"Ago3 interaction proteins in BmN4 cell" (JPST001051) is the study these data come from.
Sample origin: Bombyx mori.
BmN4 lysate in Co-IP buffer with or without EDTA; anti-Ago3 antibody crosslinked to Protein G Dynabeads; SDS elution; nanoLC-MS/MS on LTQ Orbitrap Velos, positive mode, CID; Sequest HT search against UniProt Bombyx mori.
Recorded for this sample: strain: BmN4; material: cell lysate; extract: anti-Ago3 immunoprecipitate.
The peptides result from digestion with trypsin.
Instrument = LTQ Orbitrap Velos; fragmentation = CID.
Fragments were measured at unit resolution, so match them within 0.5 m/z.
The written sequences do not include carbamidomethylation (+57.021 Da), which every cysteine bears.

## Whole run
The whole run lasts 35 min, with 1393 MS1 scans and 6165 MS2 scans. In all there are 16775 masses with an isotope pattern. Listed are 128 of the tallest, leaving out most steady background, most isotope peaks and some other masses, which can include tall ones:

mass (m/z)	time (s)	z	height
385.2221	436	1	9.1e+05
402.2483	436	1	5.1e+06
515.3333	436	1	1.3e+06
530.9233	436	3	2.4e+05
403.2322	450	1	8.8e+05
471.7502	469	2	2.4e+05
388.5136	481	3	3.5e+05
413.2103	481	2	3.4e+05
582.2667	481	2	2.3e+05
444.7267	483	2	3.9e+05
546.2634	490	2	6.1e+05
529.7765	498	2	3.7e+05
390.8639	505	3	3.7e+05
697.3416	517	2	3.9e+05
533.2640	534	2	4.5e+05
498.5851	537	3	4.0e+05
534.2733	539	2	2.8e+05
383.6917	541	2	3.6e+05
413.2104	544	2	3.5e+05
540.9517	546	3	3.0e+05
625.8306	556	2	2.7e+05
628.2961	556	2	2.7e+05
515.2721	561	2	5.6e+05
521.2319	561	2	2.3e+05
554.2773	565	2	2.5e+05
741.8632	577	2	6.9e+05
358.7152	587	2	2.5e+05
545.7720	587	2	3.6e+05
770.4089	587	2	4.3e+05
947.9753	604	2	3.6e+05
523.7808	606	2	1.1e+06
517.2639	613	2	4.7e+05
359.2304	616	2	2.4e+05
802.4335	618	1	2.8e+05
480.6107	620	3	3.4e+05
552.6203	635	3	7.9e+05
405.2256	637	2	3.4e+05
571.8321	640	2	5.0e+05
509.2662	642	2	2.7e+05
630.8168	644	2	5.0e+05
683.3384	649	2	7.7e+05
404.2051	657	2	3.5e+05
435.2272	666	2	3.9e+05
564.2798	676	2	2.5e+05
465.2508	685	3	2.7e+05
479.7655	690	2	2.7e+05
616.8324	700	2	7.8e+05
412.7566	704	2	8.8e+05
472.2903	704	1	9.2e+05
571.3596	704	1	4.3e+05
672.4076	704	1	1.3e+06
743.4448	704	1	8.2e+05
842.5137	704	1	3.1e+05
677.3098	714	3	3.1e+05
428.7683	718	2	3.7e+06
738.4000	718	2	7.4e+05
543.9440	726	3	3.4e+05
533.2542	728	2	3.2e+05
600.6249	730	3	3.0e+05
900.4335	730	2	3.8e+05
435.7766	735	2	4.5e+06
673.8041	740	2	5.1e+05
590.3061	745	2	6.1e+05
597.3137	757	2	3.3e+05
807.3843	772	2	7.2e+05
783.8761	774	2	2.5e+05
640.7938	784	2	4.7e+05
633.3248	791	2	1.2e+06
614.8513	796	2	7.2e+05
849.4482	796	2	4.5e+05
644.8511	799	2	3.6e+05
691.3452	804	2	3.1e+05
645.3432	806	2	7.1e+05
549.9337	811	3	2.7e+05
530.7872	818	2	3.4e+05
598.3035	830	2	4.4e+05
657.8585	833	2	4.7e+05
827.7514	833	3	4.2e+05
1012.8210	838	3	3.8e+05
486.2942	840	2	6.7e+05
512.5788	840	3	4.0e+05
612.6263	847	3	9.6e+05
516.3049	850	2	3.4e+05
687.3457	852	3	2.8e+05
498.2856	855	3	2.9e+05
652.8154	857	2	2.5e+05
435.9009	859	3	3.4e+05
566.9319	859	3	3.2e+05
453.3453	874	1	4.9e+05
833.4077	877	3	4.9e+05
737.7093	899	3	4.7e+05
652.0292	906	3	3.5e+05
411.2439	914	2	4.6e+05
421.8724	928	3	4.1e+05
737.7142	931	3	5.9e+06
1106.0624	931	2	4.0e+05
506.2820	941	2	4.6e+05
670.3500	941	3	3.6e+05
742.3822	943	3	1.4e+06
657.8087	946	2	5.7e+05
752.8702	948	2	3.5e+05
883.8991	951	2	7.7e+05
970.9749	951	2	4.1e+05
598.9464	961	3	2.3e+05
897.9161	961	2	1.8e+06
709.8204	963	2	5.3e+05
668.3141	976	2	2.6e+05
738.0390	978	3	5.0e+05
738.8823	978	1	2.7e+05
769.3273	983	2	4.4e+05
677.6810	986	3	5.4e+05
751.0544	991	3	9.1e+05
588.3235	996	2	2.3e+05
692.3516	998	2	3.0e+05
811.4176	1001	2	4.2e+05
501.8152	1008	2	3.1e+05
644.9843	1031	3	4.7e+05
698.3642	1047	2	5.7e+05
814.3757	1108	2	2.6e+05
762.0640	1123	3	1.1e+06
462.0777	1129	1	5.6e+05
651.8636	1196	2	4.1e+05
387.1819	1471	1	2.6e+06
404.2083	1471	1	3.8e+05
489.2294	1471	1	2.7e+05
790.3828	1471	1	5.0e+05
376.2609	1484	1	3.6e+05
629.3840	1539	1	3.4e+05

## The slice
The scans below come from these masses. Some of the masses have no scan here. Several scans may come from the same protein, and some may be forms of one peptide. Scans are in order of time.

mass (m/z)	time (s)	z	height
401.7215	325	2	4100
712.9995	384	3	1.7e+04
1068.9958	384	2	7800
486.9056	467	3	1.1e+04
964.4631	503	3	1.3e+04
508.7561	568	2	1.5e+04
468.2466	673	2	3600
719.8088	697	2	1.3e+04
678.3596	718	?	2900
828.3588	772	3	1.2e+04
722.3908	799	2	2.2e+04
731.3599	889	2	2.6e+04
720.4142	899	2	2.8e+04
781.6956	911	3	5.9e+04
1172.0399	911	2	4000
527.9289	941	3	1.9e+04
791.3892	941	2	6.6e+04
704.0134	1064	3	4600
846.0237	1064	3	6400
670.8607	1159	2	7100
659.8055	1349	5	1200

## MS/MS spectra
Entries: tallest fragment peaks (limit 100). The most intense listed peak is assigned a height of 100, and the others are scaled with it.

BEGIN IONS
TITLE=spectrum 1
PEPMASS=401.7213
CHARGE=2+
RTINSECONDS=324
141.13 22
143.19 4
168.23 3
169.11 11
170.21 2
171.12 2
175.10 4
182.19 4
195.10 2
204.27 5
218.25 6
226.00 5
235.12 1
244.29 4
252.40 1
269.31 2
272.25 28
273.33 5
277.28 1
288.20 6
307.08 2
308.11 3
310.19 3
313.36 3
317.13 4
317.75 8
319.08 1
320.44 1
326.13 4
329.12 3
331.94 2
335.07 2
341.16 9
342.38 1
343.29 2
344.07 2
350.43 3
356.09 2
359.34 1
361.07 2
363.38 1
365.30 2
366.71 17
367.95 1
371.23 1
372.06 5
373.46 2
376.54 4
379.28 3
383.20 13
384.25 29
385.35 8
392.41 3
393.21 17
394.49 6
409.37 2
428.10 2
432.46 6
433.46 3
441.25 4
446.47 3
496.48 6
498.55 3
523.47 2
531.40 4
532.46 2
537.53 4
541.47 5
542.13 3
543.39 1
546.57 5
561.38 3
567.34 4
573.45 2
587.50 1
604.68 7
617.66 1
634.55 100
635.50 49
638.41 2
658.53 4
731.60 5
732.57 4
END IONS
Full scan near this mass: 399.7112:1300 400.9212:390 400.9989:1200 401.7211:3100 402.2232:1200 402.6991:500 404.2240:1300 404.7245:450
Match: APPQHPR, firm
Protein: LsmAD domain-containing protein (A0A8R2M2H2)
Labelled peaks: y(5)+ (634.55) | y(5)+ isotope (635.50) | y(2)+ (272.25) | a(2)+ (141.13) | b(2)+ (169.11) | y(5)++ (317.75) | b(4)+ (394.49) | y(6)+ (731.60) | b(5)+ (531.40) | y(4)+ (537.53) | y(3)-NH3+ (392.41) | b(5)+ isotope (532.46)

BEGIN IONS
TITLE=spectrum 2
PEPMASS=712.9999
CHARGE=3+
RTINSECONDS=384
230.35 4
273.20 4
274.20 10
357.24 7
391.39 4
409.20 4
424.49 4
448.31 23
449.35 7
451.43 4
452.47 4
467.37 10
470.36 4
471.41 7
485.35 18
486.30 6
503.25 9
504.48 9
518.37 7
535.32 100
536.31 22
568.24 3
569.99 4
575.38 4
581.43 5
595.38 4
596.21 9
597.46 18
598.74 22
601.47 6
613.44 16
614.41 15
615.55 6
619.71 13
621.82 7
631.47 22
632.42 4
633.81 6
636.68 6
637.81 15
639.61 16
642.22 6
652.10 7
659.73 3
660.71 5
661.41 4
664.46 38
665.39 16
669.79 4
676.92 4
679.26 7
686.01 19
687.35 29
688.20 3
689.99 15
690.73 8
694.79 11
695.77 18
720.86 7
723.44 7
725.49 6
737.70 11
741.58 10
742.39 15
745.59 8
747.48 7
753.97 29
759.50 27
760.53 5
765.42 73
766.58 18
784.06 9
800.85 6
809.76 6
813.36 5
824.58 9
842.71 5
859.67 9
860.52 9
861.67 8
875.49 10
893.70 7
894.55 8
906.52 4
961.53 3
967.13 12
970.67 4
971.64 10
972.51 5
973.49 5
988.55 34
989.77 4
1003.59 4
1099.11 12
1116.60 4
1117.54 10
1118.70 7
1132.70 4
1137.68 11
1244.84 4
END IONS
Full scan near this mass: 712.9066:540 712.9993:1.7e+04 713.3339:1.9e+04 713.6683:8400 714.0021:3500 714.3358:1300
Match: SVSTQQQTQQQQTESGSER, firm
Protein: LsmAD domain-containing protein (A0A8R2M2H2)
Labelled peaks: y(5)+ (535.32) | y(7)+ (765.42) | y(6)+ (664.46) | b(9)+ (988.55) | y(13)++ (753.97) | b(7)+ (759.50) | y(4)+ (448.31) | b(6)+ (631.47) | y(5)+ isotope (536.31) | b(5)-H2O+ (485.35) | y(7)+ isotope (766.58) | y(6)+ isotope (665.39) | b(6)-H2O+ (613.44) | y(11)++ (639.61) | y(12)++ (689.99) | b(7)-NH3+ (742.39) | y(17)-H2O++ (967.13) | b(13)++ (737.70) | b(3)+ (274.20) | y(8)-H2O+ (875.49) | b(5)+ (503.25) | y(7)-H2O+ (747.48) | b(4)-H2O+ (357.24) | y(4)+ isotope (449.35) | b(7)+ isotope (760.53) | y(3)+ (391.39) | y(10)++ (575.38) | b(6)+ isotope (632.42) | b(10)+ (1116.60)

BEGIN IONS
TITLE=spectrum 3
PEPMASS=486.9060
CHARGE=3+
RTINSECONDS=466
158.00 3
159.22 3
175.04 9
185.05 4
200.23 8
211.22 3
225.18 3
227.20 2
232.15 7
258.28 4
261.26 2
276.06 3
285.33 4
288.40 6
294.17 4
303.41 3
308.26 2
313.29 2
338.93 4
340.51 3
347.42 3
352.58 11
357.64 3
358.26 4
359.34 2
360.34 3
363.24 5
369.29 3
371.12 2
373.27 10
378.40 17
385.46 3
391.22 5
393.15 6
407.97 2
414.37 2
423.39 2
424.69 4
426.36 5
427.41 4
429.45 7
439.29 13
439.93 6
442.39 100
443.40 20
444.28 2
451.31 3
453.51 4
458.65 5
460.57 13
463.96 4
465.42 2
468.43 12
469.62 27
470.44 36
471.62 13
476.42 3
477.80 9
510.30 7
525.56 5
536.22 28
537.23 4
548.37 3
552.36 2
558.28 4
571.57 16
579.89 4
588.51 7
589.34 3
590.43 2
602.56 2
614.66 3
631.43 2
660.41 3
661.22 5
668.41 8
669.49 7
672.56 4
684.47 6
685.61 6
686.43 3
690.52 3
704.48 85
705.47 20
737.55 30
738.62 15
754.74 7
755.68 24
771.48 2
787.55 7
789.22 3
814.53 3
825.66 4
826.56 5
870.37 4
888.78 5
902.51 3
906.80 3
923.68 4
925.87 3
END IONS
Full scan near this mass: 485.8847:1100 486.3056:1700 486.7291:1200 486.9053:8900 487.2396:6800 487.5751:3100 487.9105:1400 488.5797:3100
Match: HDDAPPAPSPAAAGGK, good
Protein: LsmAD domain-containing protein (A0A8R2M2H2)
Labelled peaks: b(7)+ (704.48) | y(9)-H2O+ (737.55) | b(5)+ (536.22) | y(9)+ (755.68) | b(7)+ isotope (705.47) | y(9)++ (378.40) | y(7)+ (571.57) | y(9)-H2O+ isotope (738.62) | b(4)+ (439.29) | y(10)+ (826.56) | y(11)+ (923.68) | b(5)+ isotope (537.23) | y(3)+ (261.26)

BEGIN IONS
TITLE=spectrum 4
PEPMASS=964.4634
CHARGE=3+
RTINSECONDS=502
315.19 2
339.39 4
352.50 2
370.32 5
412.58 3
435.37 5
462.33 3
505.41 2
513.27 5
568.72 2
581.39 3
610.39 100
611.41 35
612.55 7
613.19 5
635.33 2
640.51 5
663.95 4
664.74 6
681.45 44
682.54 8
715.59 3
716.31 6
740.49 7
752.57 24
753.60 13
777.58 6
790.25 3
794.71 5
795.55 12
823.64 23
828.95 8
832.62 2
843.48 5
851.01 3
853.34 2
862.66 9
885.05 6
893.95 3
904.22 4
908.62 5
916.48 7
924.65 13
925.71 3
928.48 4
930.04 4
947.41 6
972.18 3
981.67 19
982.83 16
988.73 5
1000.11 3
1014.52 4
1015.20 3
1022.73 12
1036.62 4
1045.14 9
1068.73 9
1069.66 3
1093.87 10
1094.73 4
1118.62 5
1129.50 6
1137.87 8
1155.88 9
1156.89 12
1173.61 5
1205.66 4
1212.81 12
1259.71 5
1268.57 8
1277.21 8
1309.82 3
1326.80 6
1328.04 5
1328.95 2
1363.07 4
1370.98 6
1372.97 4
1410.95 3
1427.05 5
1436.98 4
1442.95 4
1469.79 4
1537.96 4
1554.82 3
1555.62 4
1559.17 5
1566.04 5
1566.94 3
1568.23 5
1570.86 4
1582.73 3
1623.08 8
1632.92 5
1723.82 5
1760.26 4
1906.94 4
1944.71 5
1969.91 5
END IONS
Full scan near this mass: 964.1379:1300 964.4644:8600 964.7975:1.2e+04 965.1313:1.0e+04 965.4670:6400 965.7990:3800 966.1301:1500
Match: LVKPSGPN[Deamidated]NNNSNNNGGGSSGTAAAPGPSPR, tentative; else LVKPSGPNN[Deamidated]NNSNNNGGGSSGTAAAPGPSPR, speculative; else LVKPSGPNNN[Deamidated]NSNNNGGGSSGTAAAPGPSPR, speculative; else LVKPSGPNNNNSNNN[Deamidated]GGGSSGTAAAPGPSPR, speculative
These differ only in where the modification sits.
Protein: LsmAD domain-containing protein (A0A8R2M2H2)
Labelled peaks under the best match: y(6)+ (610.39) | y(7)+ (681.45) | y(6)+ isotope (611.41) | y(8)+ (752.57) | y(9)+ (823.64) | y(11)+ (981.67) | y(10)+ (924.65) | y(8)+ isotope (753.60) | b(10)+ (1022.73) | y(14)+ (1212.81) | y(25)++ or y(13)+ (1155.88) | y(12)+ (1068.73) | y(7)+ isotope (682.54) | y(16)+ (1326.80) | b(8)-NH3+ (777.58) | b(15)+ (1566.04) | b(8)+ (794.71) | b(9)+ (908.62) | y(16)++ (663.95) | y(12)+ isotope (1069.66) | y(10)+ isotope (925.71) | y(18)+ (1554.82) | b(15)+ isotope (1566.94)

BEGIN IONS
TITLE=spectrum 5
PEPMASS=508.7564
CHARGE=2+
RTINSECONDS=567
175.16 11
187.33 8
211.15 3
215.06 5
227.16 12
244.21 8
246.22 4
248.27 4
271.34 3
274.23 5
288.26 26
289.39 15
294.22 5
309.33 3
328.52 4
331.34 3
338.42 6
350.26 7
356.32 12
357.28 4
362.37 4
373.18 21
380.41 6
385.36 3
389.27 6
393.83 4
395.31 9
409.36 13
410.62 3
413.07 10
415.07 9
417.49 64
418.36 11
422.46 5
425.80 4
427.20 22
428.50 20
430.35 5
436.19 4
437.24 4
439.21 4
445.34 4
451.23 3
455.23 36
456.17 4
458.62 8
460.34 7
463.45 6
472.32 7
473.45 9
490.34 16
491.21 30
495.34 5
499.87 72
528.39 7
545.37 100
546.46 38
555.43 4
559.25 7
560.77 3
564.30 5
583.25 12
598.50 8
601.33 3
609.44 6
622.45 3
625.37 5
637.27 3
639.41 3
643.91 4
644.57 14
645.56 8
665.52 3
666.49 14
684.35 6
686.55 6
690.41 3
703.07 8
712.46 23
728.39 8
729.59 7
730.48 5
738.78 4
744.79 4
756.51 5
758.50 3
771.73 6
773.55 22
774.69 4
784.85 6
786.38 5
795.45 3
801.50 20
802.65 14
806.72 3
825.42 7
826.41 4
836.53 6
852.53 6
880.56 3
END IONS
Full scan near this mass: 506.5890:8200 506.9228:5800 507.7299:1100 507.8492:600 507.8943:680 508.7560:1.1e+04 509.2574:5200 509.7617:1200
Match: QDEVQELR, good
Protein: LsmAD domain-containing protein (A0A8R2M2H2)
Labelled peaks: y(4)+ (545.37) | precursor-H2O++ (499.87) | y(3)+ (417.49) | y(4)+ isotope (546.46) | b(4)-NH3+ (455.23) | y(2)+ (288.26) | y(6)+ (773.55) | b(3)+ (373.18) | y(5)+ (644.57) | b(5)-NH3+ (583.25) | b(2)-NH3+ (227.16) | y(3)+ isotope (418.36) | y(1)+ (175.16) | b(2)+ (244.21) | b(4)+ (472.32) | b(7)-NH3+ (825.42) | y(6)+ isotope (774.69) | b(7)-NH3+ isotope (826.41) | b(4)-NH3+ isotope (456.17)

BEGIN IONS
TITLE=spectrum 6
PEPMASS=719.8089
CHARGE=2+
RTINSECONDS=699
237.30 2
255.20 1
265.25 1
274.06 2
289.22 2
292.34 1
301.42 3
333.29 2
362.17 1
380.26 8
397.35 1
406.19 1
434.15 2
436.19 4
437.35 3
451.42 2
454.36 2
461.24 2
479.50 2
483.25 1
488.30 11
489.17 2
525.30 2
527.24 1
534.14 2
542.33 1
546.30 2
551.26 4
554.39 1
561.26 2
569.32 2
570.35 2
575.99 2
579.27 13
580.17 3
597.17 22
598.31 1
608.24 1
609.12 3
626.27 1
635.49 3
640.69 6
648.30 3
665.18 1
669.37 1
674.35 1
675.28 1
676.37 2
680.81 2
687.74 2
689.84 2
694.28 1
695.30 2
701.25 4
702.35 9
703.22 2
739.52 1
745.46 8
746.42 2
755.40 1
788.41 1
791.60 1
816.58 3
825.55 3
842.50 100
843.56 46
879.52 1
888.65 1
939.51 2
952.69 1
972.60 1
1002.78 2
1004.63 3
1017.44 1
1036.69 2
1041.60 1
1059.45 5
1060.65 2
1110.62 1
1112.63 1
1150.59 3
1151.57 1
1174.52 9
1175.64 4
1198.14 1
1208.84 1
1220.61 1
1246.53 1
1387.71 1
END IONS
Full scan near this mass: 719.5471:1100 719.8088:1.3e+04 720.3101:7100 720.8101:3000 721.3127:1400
Match: TYDGCPPPFDNR, firm
Protein: Large ribosomal subunit protein uL13 (RpL13A, Q5UAS5)
Labelled peaks: y(7)+ (842.50) | y(7)+ isotope (843.56) | b(5)+ (597.17) | b(5)-H2O+ (579.27) | y(10)+ (1174.52) | y(6)+ (745.46) | b(3)+ (380.26) | y(9)+ (1059.45) | y(4)+ (551.26) | y(10)+ isotope (1175.64) | b(5)-H2O+ isotope (580.17) | y(5)+ (648.30) | b(10)+ (1150.59) | y(7)-NH3+ (825.55) | a(5)+ (569.32) | b(6)-H2O+ (676.37) | y(9)+ isotope (1060.65) | y(6)+ isotope (746.42) | b(10)+ isotope (1151.57) | b(5)+ isotope (598.31)

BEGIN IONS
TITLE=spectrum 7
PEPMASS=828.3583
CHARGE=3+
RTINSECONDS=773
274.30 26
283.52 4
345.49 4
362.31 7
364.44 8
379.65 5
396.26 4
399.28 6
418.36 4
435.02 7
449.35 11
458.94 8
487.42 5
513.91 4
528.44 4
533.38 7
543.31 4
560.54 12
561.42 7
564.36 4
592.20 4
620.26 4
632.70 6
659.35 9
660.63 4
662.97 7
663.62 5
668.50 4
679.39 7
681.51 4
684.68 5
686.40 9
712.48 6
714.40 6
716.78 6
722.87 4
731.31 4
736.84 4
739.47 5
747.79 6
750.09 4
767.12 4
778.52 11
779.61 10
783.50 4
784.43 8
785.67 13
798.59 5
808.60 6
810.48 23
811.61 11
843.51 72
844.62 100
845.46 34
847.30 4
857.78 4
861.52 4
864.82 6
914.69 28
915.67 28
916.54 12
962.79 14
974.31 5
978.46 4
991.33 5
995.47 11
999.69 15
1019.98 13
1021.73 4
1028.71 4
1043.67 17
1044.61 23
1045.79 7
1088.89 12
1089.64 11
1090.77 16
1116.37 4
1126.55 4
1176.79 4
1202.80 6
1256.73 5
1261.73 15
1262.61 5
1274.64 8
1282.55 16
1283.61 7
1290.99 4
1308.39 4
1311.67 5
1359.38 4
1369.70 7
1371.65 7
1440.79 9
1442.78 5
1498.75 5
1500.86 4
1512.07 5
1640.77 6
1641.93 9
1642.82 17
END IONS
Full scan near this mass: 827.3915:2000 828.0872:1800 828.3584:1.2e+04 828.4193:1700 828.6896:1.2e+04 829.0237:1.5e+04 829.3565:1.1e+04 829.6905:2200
Match: HLEPWDGCDGDSAEAPSVNGDVR, firm
Protein: LsmAD domain-containing protein (A0A8R2M2H2)
Labelled peaks: y(17)-H2O++ (844.62) | y(8)+ (843.51) | y(9)+ (914.69) | y(2)+ (274.30) | y(10)+ (1043.67) | b(11)+ (1282.55) | b(18)++ (962.79) | b(14)++ (785.67) | y(5)+ (560.54) | b(6)+ (778.52) | b(8)+ (995.47) | a(4)+ (449.35) | b(13)+ (1440.79) | b(11)+ isotope (1283.61) | b(3)-H2O+ (362.31) | b(12)+ (1369.70) | b(15)+ (1640.77)

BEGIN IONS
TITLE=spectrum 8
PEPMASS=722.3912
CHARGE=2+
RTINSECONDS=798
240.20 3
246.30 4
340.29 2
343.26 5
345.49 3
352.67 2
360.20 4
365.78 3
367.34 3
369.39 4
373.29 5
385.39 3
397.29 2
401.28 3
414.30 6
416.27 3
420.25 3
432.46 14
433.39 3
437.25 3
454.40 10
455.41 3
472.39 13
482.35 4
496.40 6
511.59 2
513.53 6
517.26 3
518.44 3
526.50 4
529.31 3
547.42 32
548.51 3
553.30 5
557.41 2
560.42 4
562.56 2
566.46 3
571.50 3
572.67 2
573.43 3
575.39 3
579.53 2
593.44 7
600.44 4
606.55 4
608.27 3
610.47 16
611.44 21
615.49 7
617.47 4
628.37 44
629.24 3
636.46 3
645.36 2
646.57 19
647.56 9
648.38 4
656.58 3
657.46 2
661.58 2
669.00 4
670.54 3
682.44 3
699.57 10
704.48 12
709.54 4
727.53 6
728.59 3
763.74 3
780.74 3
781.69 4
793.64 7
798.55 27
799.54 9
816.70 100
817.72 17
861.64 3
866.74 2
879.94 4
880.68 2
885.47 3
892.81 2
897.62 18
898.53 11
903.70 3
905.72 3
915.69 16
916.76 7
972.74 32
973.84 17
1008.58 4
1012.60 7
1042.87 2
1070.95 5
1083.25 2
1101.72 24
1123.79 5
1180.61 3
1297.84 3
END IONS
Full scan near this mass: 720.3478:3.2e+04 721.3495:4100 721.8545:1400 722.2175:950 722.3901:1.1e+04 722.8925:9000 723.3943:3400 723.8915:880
Match: VDQEGVVAVDSVVK, firm
Protein: LsmAD domain-containing protein (A0A8R2M2H2)
Labelled peaks: y(8)+ (816.70) | b(6)+ (628.37) | y(10)+ (972.74) | y(5)+ (547.42) | b(8)+ (798.55) | y(11)+ (1101.72) | b(6)-NH3+ (611.44) | y(6)+ (646.57) | b(9)+ (897.62) | y(8)+ isotope (817.72) | y(10)+ isotope (973.84) | b(6)-H2O+ (610.47) | y(9)+ (915.69) | y(4)+ (432.46) | b(4)+ (472.39) | b(9)+ isotope (898.53) | b(4)-H2O+ (454.40) | y(7)-H2O+ (699.57) | b(8)+ isotope (799.54) | y(6)+ isotope (647.56) | y(9)+ isotope (916.76) | b(10)+ (1012.60) | b(7)+ (727.53) | b(3)+ (343.26) | a(6)+ (600.44) | y(2)+ (246.30) | b(7)-H2O+ (709.54) | y(4)+ isotope (433.39) | b(5)+ (529.31) | b(6)+ isotope (629.24) | b(7)+ isotope (728.59) | y(3)+ (345.49) | y(5)+ isotope (548.51) | b(13)+ (1297.84) | b(9)-NH3+ (880.68)

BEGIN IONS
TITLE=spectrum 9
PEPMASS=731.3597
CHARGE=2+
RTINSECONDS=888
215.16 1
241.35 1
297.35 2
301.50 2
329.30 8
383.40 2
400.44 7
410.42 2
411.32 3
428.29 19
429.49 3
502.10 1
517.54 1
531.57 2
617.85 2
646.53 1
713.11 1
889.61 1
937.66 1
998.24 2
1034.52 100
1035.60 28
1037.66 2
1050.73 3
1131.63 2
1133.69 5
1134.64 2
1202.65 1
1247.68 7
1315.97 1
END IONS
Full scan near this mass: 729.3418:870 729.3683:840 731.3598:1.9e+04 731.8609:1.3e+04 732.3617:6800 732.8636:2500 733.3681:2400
Match: TLNVPCMDAEALK, firm
Protein: Large ribosomal subunit protein uL1 (RpL10A, Q5UAS9)
Labelled peaks: y(9)+ (1034.52) | y(9)+ isotope (1035.60) | b(4)+ (428.29) | b(3)+ (329.30) | a(4)+ (400.44) | y(11)+ (1247.68) | y(10)+ (1133.69) | b(4)-NH3+ (411.32) | b(4)+ isotope (429.49) | b(10)+ (1131.63) | y(10)+ isotope (1134.64) | b(11)+ (1202.65)

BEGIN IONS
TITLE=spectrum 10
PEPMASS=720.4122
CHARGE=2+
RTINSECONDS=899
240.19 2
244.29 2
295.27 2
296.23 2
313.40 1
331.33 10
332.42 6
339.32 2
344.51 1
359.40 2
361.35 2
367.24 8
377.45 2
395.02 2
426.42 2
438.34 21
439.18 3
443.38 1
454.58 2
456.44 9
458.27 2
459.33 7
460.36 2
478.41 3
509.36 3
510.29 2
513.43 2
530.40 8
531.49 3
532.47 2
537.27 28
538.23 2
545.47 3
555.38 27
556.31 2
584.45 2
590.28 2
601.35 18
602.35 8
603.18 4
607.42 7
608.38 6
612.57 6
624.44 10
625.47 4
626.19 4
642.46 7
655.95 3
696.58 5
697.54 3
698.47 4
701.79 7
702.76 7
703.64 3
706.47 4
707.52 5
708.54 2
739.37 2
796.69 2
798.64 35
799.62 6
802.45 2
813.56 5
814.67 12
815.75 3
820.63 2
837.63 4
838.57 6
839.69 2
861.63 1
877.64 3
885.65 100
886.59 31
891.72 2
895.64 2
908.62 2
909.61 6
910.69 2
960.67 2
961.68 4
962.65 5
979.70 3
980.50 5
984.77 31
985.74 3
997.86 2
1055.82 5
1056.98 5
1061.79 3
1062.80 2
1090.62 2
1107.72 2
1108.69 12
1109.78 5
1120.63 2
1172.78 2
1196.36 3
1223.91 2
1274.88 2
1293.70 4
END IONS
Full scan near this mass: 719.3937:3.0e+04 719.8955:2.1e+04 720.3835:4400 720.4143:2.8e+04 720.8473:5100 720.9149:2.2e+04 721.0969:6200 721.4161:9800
Match: ESPAAVSPGVALTLK, good
Protein: LsmAD domain-containing protein (A0A8R2M2H2)
Labelled peaks: y(9)+ (885.65) | y(8)+ (798.64) | y(10)+ (984.77) | y(9)+ isotope (886.59) | b(6)-H2O+ (537.27) | b(6)+ (555.38) | b(5)-H2O+ (438.34) | b(7)-H2O+ (624.44) | b(5)+ or y(4)-H2O+ (456.44) | b(4)-H2O+ (367.24) | b(7)+ (642.46) | y(13)++ (612.57) | y(8)+ isotope (799.62) | y(11)+ (1055.82) | b(7)-H2O+ isotope (625.47) | y(10)+ isotope (985.74) | y(5)+ (545.47) | b(12)-H2O+ (1061.79) | b(5)-H2O+ isotope (439.18) | b(10)-H2O+ (877.64) | b(3)-H2O+ (296.23) | b(6)-H2O+ isotope (538.23) | y(3)+ (361.35) | b(6)+ isotope (556.31) | b(12)-H2O+ isotope (1062.80)

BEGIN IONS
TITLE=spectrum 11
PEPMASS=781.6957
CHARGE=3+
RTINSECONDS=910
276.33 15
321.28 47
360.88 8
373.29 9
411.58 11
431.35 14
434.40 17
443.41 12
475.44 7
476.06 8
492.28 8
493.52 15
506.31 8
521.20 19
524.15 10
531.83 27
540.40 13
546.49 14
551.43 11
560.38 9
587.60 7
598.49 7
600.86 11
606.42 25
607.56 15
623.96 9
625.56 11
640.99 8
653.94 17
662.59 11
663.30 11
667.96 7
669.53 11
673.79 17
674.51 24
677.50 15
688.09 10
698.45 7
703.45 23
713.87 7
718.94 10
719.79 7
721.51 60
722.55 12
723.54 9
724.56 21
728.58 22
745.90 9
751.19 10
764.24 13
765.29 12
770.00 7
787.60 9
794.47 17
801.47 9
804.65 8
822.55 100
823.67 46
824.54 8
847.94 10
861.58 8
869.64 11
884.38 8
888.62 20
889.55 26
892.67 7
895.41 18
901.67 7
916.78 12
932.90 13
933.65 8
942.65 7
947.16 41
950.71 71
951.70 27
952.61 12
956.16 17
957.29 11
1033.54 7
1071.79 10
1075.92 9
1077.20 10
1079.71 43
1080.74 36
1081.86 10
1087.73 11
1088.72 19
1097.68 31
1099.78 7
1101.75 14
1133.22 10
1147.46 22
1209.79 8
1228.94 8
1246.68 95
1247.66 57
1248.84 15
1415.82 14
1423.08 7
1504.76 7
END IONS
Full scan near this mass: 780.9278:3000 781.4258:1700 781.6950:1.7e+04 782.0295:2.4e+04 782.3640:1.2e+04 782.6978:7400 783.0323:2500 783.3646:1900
Match: DSDLEYATHDVFQTDTAISSK, firm
Protein: LsmAD domain-containing protein (A0A8R2M2H2)
Labelled peaks: y(8)+ (822.55) | b(11)+ (1246.68) | y(9)+ (950.71) | y(7)+ (721.51) | b(11)+ isotope (1247.66) | y(3)+ (321.28) | y(8)+ isotope (823.67) | y(10)+ (1097.68) | y(9)+ isotope (951.70) | y(6)+ (606.42) | y(7)-H2O+ (703.45) | b(8)+ (895.41) | b(7)+ (794.47) | y(4)+ (434.40) | b(4)+ (431.35) | y(7)+ isotope (722.55) | b(15)++ (869.64) | b(5)+ (560.38) | b(11)++ (623.96) | y(9)++ (476.06) | y(16)++ (892.67) | b(13)-NH3+ (1504.76)

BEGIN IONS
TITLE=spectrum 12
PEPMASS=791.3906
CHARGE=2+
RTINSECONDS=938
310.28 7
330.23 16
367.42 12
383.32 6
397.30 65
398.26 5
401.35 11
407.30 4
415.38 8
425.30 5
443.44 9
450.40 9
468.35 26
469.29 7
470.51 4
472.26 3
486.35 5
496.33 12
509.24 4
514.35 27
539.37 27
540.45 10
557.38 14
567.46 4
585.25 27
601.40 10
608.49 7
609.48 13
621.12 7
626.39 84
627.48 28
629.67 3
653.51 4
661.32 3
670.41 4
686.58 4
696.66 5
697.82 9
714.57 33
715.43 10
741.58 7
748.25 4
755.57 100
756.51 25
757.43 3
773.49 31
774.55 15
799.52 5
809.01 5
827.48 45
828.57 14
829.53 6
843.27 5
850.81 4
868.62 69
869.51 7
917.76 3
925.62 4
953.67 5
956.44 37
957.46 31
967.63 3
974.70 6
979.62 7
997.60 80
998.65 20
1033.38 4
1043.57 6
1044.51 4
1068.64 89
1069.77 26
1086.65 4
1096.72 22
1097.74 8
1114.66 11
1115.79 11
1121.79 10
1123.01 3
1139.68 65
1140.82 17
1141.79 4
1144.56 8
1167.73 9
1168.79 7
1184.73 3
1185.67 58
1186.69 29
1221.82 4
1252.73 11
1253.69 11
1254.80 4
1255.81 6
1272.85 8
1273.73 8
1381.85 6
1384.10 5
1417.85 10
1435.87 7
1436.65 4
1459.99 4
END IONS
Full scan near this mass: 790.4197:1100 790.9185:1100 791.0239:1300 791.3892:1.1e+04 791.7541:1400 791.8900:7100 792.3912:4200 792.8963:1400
Match: AEEIAAEIESAASYK, firm
Protein: LsmAD domain-containing protein (A0A8R2M2H2)
Labelled peaks: y(7)+ (755.57) | y(10)+ (1068.64) | y(6)+ (626.39) | y(9)+ (997.60) | y(8)+ (868.62) | y(11)+ (1139.68) | y(3)+ (397.30) | b(12)+ (1185.67) | b(8)+ (827.48) | b(9)+ (956.44) | b(7)+ (714.57) | b(12)+ isotope (1186.69) | y(6)+ isotope (627.48) | b(5)+ (514.35) | b(6)+ (585.25) | y(5)+ (539.37) | y(4)+ (468.35) | y(10)+ isotope (1069.77) | y(7)+ isotope (756.51) | y(9)+ isotope (998.65) | y(11)+ isotope (1140.82) | b(3)+ (330.23) | b(8)+ isotope (828.57) | a(6)+ (557.38) | y(6)-NH3+ (609.48) | b(5)-H2O+ (496.33) | y(12)+ (1252.73) | b(11)+ (1114.66) | y(12)+ isotope (1253.69) | y(5)+ isotope (540.45) | b(7)+ isotope (715.43) | y(4)-H2O+ (450.40) | b(12)-H2O+ (1167.73) | b(4)+ (443.44) | a(4)+ (415.38) | y(6)-H2O+ (608.49) | b(12)-H2O+ isotope (1168.79) | y(9)-H2O+ (979.62) | y(4)+ isotope (469.29) | y(2)+ (310.28) | b(14)+ (1435.87) | y(8)+ isotope (869.51) | b(10)+ (1043.57) | y(13)+ (1381.85) | y(3)+ isotope (398.26) | b(4)-H2O+ (425.30) | a(8)+ (799.52) | a(5)+ (486.35) | b(6)-H2O+ (567.46) | b(10)+ isotope (1044.51) | a(11)+ (1086.65)

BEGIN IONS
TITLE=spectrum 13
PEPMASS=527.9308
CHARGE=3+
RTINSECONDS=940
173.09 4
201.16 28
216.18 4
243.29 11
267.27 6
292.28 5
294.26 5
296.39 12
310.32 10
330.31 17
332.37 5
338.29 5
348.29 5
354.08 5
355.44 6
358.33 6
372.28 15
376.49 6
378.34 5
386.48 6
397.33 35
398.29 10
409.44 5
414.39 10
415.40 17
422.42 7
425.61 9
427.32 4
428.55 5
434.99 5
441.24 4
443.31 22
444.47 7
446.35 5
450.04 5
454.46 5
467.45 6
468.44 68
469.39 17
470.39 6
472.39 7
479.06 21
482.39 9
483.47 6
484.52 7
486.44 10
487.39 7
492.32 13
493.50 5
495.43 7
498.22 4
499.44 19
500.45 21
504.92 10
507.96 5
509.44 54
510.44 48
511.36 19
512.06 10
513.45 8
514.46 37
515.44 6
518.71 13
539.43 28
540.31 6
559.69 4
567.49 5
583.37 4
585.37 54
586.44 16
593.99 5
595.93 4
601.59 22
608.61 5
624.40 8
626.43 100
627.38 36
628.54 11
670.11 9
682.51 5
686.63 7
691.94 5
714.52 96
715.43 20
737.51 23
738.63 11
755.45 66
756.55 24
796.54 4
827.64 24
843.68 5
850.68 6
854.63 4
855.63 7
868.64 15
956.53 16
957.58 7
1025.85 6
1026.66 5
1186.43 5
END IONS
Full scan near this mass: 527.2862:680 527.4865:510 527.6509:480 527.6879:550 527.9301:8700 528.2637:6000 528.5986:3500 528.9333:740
Same neutral mass as scan 12, at another charge and at about the same time. The peaks in common include scan 12's b(9)+, y(2)+, y(3)+, y(4)+, y(5)+, y(6)+, y(7)+ and y(8)+.
Match: AEEIAAEIESAASYK, firm
Protein: LsmAD domain-containing protein (A0A8R2M2H2)
Labelled peaks: y(6)+ (626.43) | b(7)+ (714.52) | y(4)+ (468.44) | y(7)+ (755.45) | b(6)+ (585.37) | b(5)+ (514.46) | y(6)+ isotope (627.38) | y(3)+ (397.33) | b(2)+ (201.16) | y(5)+ (539.43) | y(7)+ isotope (756.55) | b(8)+ (827.64) | y(7)-H2O+ (737.51) | b(4)+ (443.31) | b(9)++ (479.06) | b(7)+ isotope (715.43) | y(9)++ (499.44) | y(4)+ isotope (469.39) | b(3)+ (330.31) | b(6)+ isotope (586.44) | b(9)+ (956.53) | y(8)+ (868.64) | y(7)-H2O+ isotope (738.63) | b(8)++ (414.39) | y(3)+ isotope (398.29) | y(2)+ (310.32) | b(4)+ isotope (444.47) | b(9)+ isotope (957.58) | y(5)+ isotope (540.31) | b(5)+ isotope (515.44) | b(6)-H2O+ (567.49) | y(7)++ (378.34) | y(8)++ (434.99) | y(2)-H2O+ (292.28)

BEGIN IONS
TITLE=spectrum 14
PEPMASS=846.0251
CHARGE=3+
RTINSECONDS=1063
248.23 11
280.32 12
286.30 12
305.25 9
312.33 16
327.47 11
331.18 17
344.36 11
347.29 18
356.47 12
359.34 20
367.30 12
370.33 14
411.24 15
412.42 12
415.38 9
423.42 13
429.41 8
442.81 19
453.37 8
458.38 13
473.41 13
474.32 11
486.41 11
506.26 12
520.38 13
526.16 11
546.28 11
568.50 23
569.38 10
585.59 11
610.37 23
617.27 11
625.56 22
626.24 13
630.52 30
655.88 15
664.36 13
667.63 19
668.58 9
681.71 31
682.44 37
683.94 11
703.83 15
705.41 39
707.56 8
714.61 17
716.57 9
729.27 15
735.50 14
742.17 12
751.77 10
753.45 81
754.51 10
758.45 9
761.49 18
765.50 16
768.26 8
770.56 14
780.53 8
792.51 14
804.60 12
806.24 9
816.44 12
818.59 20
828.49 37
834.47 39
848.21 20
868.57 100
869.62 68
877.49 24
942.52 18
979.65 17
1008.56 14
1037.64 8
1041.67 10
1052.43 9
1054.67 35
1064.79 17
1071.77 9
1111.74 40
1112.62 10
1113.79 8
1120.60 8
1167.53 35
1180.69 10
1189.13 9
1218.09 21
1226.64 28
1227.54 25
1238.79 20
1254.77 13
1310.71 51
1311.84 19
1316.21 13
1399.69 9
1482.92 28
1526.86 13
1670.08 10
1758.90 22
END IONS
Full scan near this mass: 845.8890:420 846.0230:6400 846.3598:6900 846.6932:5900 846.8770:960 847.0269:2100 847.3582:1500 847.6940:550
Match: LDDLEQLDHCAN[Deamidated]GWDANDMFR, good
Protein: LsmAD domain-containing protein (A0A8R2M2H2)
Labelled peaks: y(7)+ (868.57) | y(6)+ (753.45) | y(7)+ isotope (869.62) | b(11)+ (1310.71) | y(9)+ (1111.74) | y(5)+ (682.44) | y(8)+ (1054.67) | b(13)+ (1482.92) | y(10)+ (1226.64) | y(10)+ isotope (1227.54) | y(4)+ (568.50) | b(11)+ isotope (1311.84) | b(6)+ (714.61) | b(11)++ (655.88) | y(6)-H2O+ (735.50) | b(13)++ (742.17) | b(3)+ (344.36) | y(6)+ isotope (754.51) | y(9)+ isotope (1112.62) | y(4)+ isotope (569.38) | a(4)+ (429.41) | y(8)-NH3+ (1037.64) | y(3)+ (453.37)

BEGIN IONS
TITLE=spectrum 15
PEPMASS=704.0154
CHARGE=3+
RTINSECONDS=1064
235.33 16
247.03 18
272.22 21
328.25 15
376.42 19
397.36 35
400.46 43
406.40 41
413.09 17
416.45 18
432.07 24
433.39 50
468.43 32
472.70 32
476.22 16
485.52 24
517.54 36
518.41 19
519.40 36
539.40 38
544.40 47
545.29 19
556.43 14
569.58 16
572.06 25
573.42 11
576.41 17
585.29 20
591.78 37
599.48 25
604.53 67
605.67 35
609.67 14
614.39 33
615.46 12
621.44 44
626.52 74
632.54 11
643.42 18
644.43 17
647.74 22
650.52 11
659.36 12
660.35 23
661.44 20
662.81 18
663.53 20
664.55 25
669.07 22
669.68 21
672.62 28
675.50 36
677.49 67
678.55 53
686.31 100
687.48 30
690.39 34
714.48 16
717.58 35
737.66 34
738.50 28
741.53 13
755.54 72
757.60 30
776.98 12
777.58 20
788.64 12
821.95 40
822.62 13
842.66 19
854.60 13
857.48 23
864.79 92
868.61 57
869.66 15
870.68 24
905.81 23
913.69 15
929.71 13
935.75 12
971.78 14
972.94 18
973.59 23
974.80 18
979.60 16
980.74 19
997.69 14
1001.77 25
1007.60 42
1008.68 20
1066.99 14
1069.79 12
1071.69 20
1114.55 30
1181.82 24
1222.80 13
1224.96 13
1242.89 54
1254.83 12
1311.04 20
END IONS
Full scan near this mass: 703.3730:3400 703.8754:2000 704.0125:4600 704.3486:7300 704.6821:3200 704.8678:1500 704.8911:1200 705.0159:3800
Compared with scan 13, this peptide measures about 528.25 Da heavier. The peaks in common include that scan's y(3)+, y(4)+, y(5)+, y(6)+, y(7)+ and y(8)+.
Match: EAEAKAEEIAAEIESAASYK, fair
Protein: LsmAD domain-containing protein (A0A8R2M2H2), if the peptide is right
Labelled peaks: y(6)+ (626.52) | y(7)+ (755.54) | y(8)+ (868.61) | b(16)++ (821.95) | y(5)+ (539.40) | y(3)+ (397.36) | y(4)+ (468.43) | b(17)++ (857.48) | y(9)-H2O+ (979.60) | y(8)+ isotope (869.66) | y(9)+ (997.69)

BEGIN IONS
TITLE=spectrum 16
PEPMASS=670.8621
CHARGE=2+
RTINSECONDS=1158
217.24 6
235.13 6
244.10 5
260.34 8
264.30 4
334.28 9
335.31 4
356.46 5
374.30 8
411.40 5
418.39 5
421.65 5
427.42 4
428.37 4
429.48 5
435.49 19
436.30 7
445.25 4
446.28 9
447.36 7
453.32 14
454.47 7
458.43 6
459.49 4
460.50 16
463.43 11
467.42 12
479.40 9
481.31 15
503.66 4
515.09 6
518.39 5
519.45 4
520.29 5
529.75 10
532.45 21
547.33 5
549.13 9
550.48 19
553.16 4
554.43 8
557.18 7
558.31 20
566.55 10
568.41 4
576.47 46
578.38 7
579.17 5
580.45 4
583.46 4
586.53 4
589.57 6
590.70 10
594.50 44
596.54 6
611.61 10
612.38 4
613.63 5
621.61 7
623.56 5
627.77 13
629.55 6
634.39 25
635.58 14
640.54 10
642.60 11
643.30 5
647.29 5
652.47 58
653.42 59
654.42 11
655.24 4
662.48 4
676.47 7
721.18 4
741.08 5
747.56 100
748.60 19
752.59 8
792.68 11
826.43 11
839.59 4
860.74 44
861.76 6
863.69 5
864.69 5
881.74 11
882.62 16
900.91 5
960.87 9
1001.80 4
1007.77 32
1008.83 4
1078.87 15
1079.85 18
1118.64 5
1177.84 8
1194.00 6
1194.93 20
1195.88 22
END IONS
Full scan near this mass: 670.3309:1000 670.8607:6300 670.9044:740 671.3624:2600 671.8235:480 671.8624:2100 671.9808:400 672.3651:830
Match: FDAFLASESLIK, firm
Protein: Large ribosomal subunit protein uL1 (RpL10A, Q5UAS9)
Labelled peaks: y(7)+ (747.56) | b(5)-H2O+ (576.47) | b(5)+ (594.50) | y(8)+ (860.74) | y(9)+ (1007.77) | b(11)+ (1194.93) | y(7)+ isotope (748.60) | y(4)+ (460.50) | b(4)+ (481.31) | y(10)+ (1078.87) | a(4)+ (453.32) | b(4)-H2O+ (463.43) | a(5)+ (566.55) | b(3)+ (334.28) | b(7)+ (752.59) | y(7)++ (374.30) | y(2)+ (260.34) | y(6)+ (676.47) | y(5)+ (589.57) | y(8)+ isotope (861.76) | y(3)-NH3+ (356.46) | y(9)+ isotope (1008.83)

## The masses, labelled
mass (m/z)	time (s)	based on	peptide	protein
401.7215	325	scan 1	APPQHPR	LsmAD domain-containing protein (A0A8R2M2H2)
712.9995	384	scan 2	SVSTQQQTQQQQTESGSER	LsmAD domain-containing protein (A0A8R2M2H2)
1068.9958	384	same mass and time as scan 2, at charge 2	SVSTQQQTQQQQTESGSER	LsmAD domain-containing protein (A0A8R2M2H2)
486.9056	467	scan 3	HDDAPPAPSPAAAGGK	LsmAD domain-containing protein (A0A8R2M2H2)
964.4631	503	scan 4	LVKPSGPN[Deamidated]NNNSNNNGGGSSGTAAAPGPSPR (site uncertain)	LsmAD domain-containing protein (A0A8R2M2H2)
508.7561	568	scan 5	QDEVQELR	LsmAD domain-containing protein (A0A8R2M2H2)
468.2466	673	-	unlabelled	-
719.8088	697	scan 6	TYDGCPPPFDNR	RpL13A
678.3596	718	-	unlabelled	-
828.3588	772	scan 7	HLEPWDGCDGDSAEAPSVNGDVR	LsmAD domain-containing protein (A0A8R2M2H2)
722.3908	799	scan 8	VDQEGVVAVDSVVK	LsmAD domain-containing protein (A0A8R2M2H2)
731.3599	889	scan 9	TLNVPCMDAEALK	RpL10A
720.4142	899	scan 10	ESPAAVSPGVALTLK	LsmAD domain-containing protein (A0A8R2M2H2)
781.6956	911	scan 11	DSDLEYATHDVFQTDTAISSK	LsmAD domain-containing protein (A0A8R2M2H2)
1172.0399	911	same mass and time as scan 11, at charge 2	DSDLEYATHDVFQTDTAISSK	LsmAD domain-containing protein (A0A8R2M2H2)
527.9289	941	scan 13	AEEIAAEIESAASYK	LsmAD domain-containing protein (A0A8R2M2H2)
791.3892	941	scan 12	AEEIAAEIESAASYK	LsmAD domain-containing protein (A0A8R2M2H2)
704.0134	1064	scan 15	EAEAKAEEIAAEIESAASYK (uncertain)	LsmAD domain-containing protein (A0A8R2M2H2), if the peptide is right
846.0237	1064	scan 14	LDDLEQLDHCAN[Deamidated]GWDANDMFR	LsmAD domain-containing protein (A0A8R2M2H2)
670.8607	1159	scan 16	FDAFLASESLIK	RpL10A
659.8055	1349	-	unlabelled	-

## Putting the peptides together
- Scans 1, 2, 3, 4, 5, 7, 8, 10, 11, 12, 13 and 14: 11 peptides of LsmAD domain-containing protein (A0A8R2M2H2). These scans cover residues 73-86, 102-122, 134-177, 215-229, 276-306, 329-344, 383-389, 423-430 and 543-576 of its 884 residues. Scan 15 may belong here too.
- Scans 9 and 16: 2 peptides of Large ribosomal subunit protein uL1 (RpL10A, Q5UAS9). These scans cover residues 79-91 and 107-118 of its 217 residues.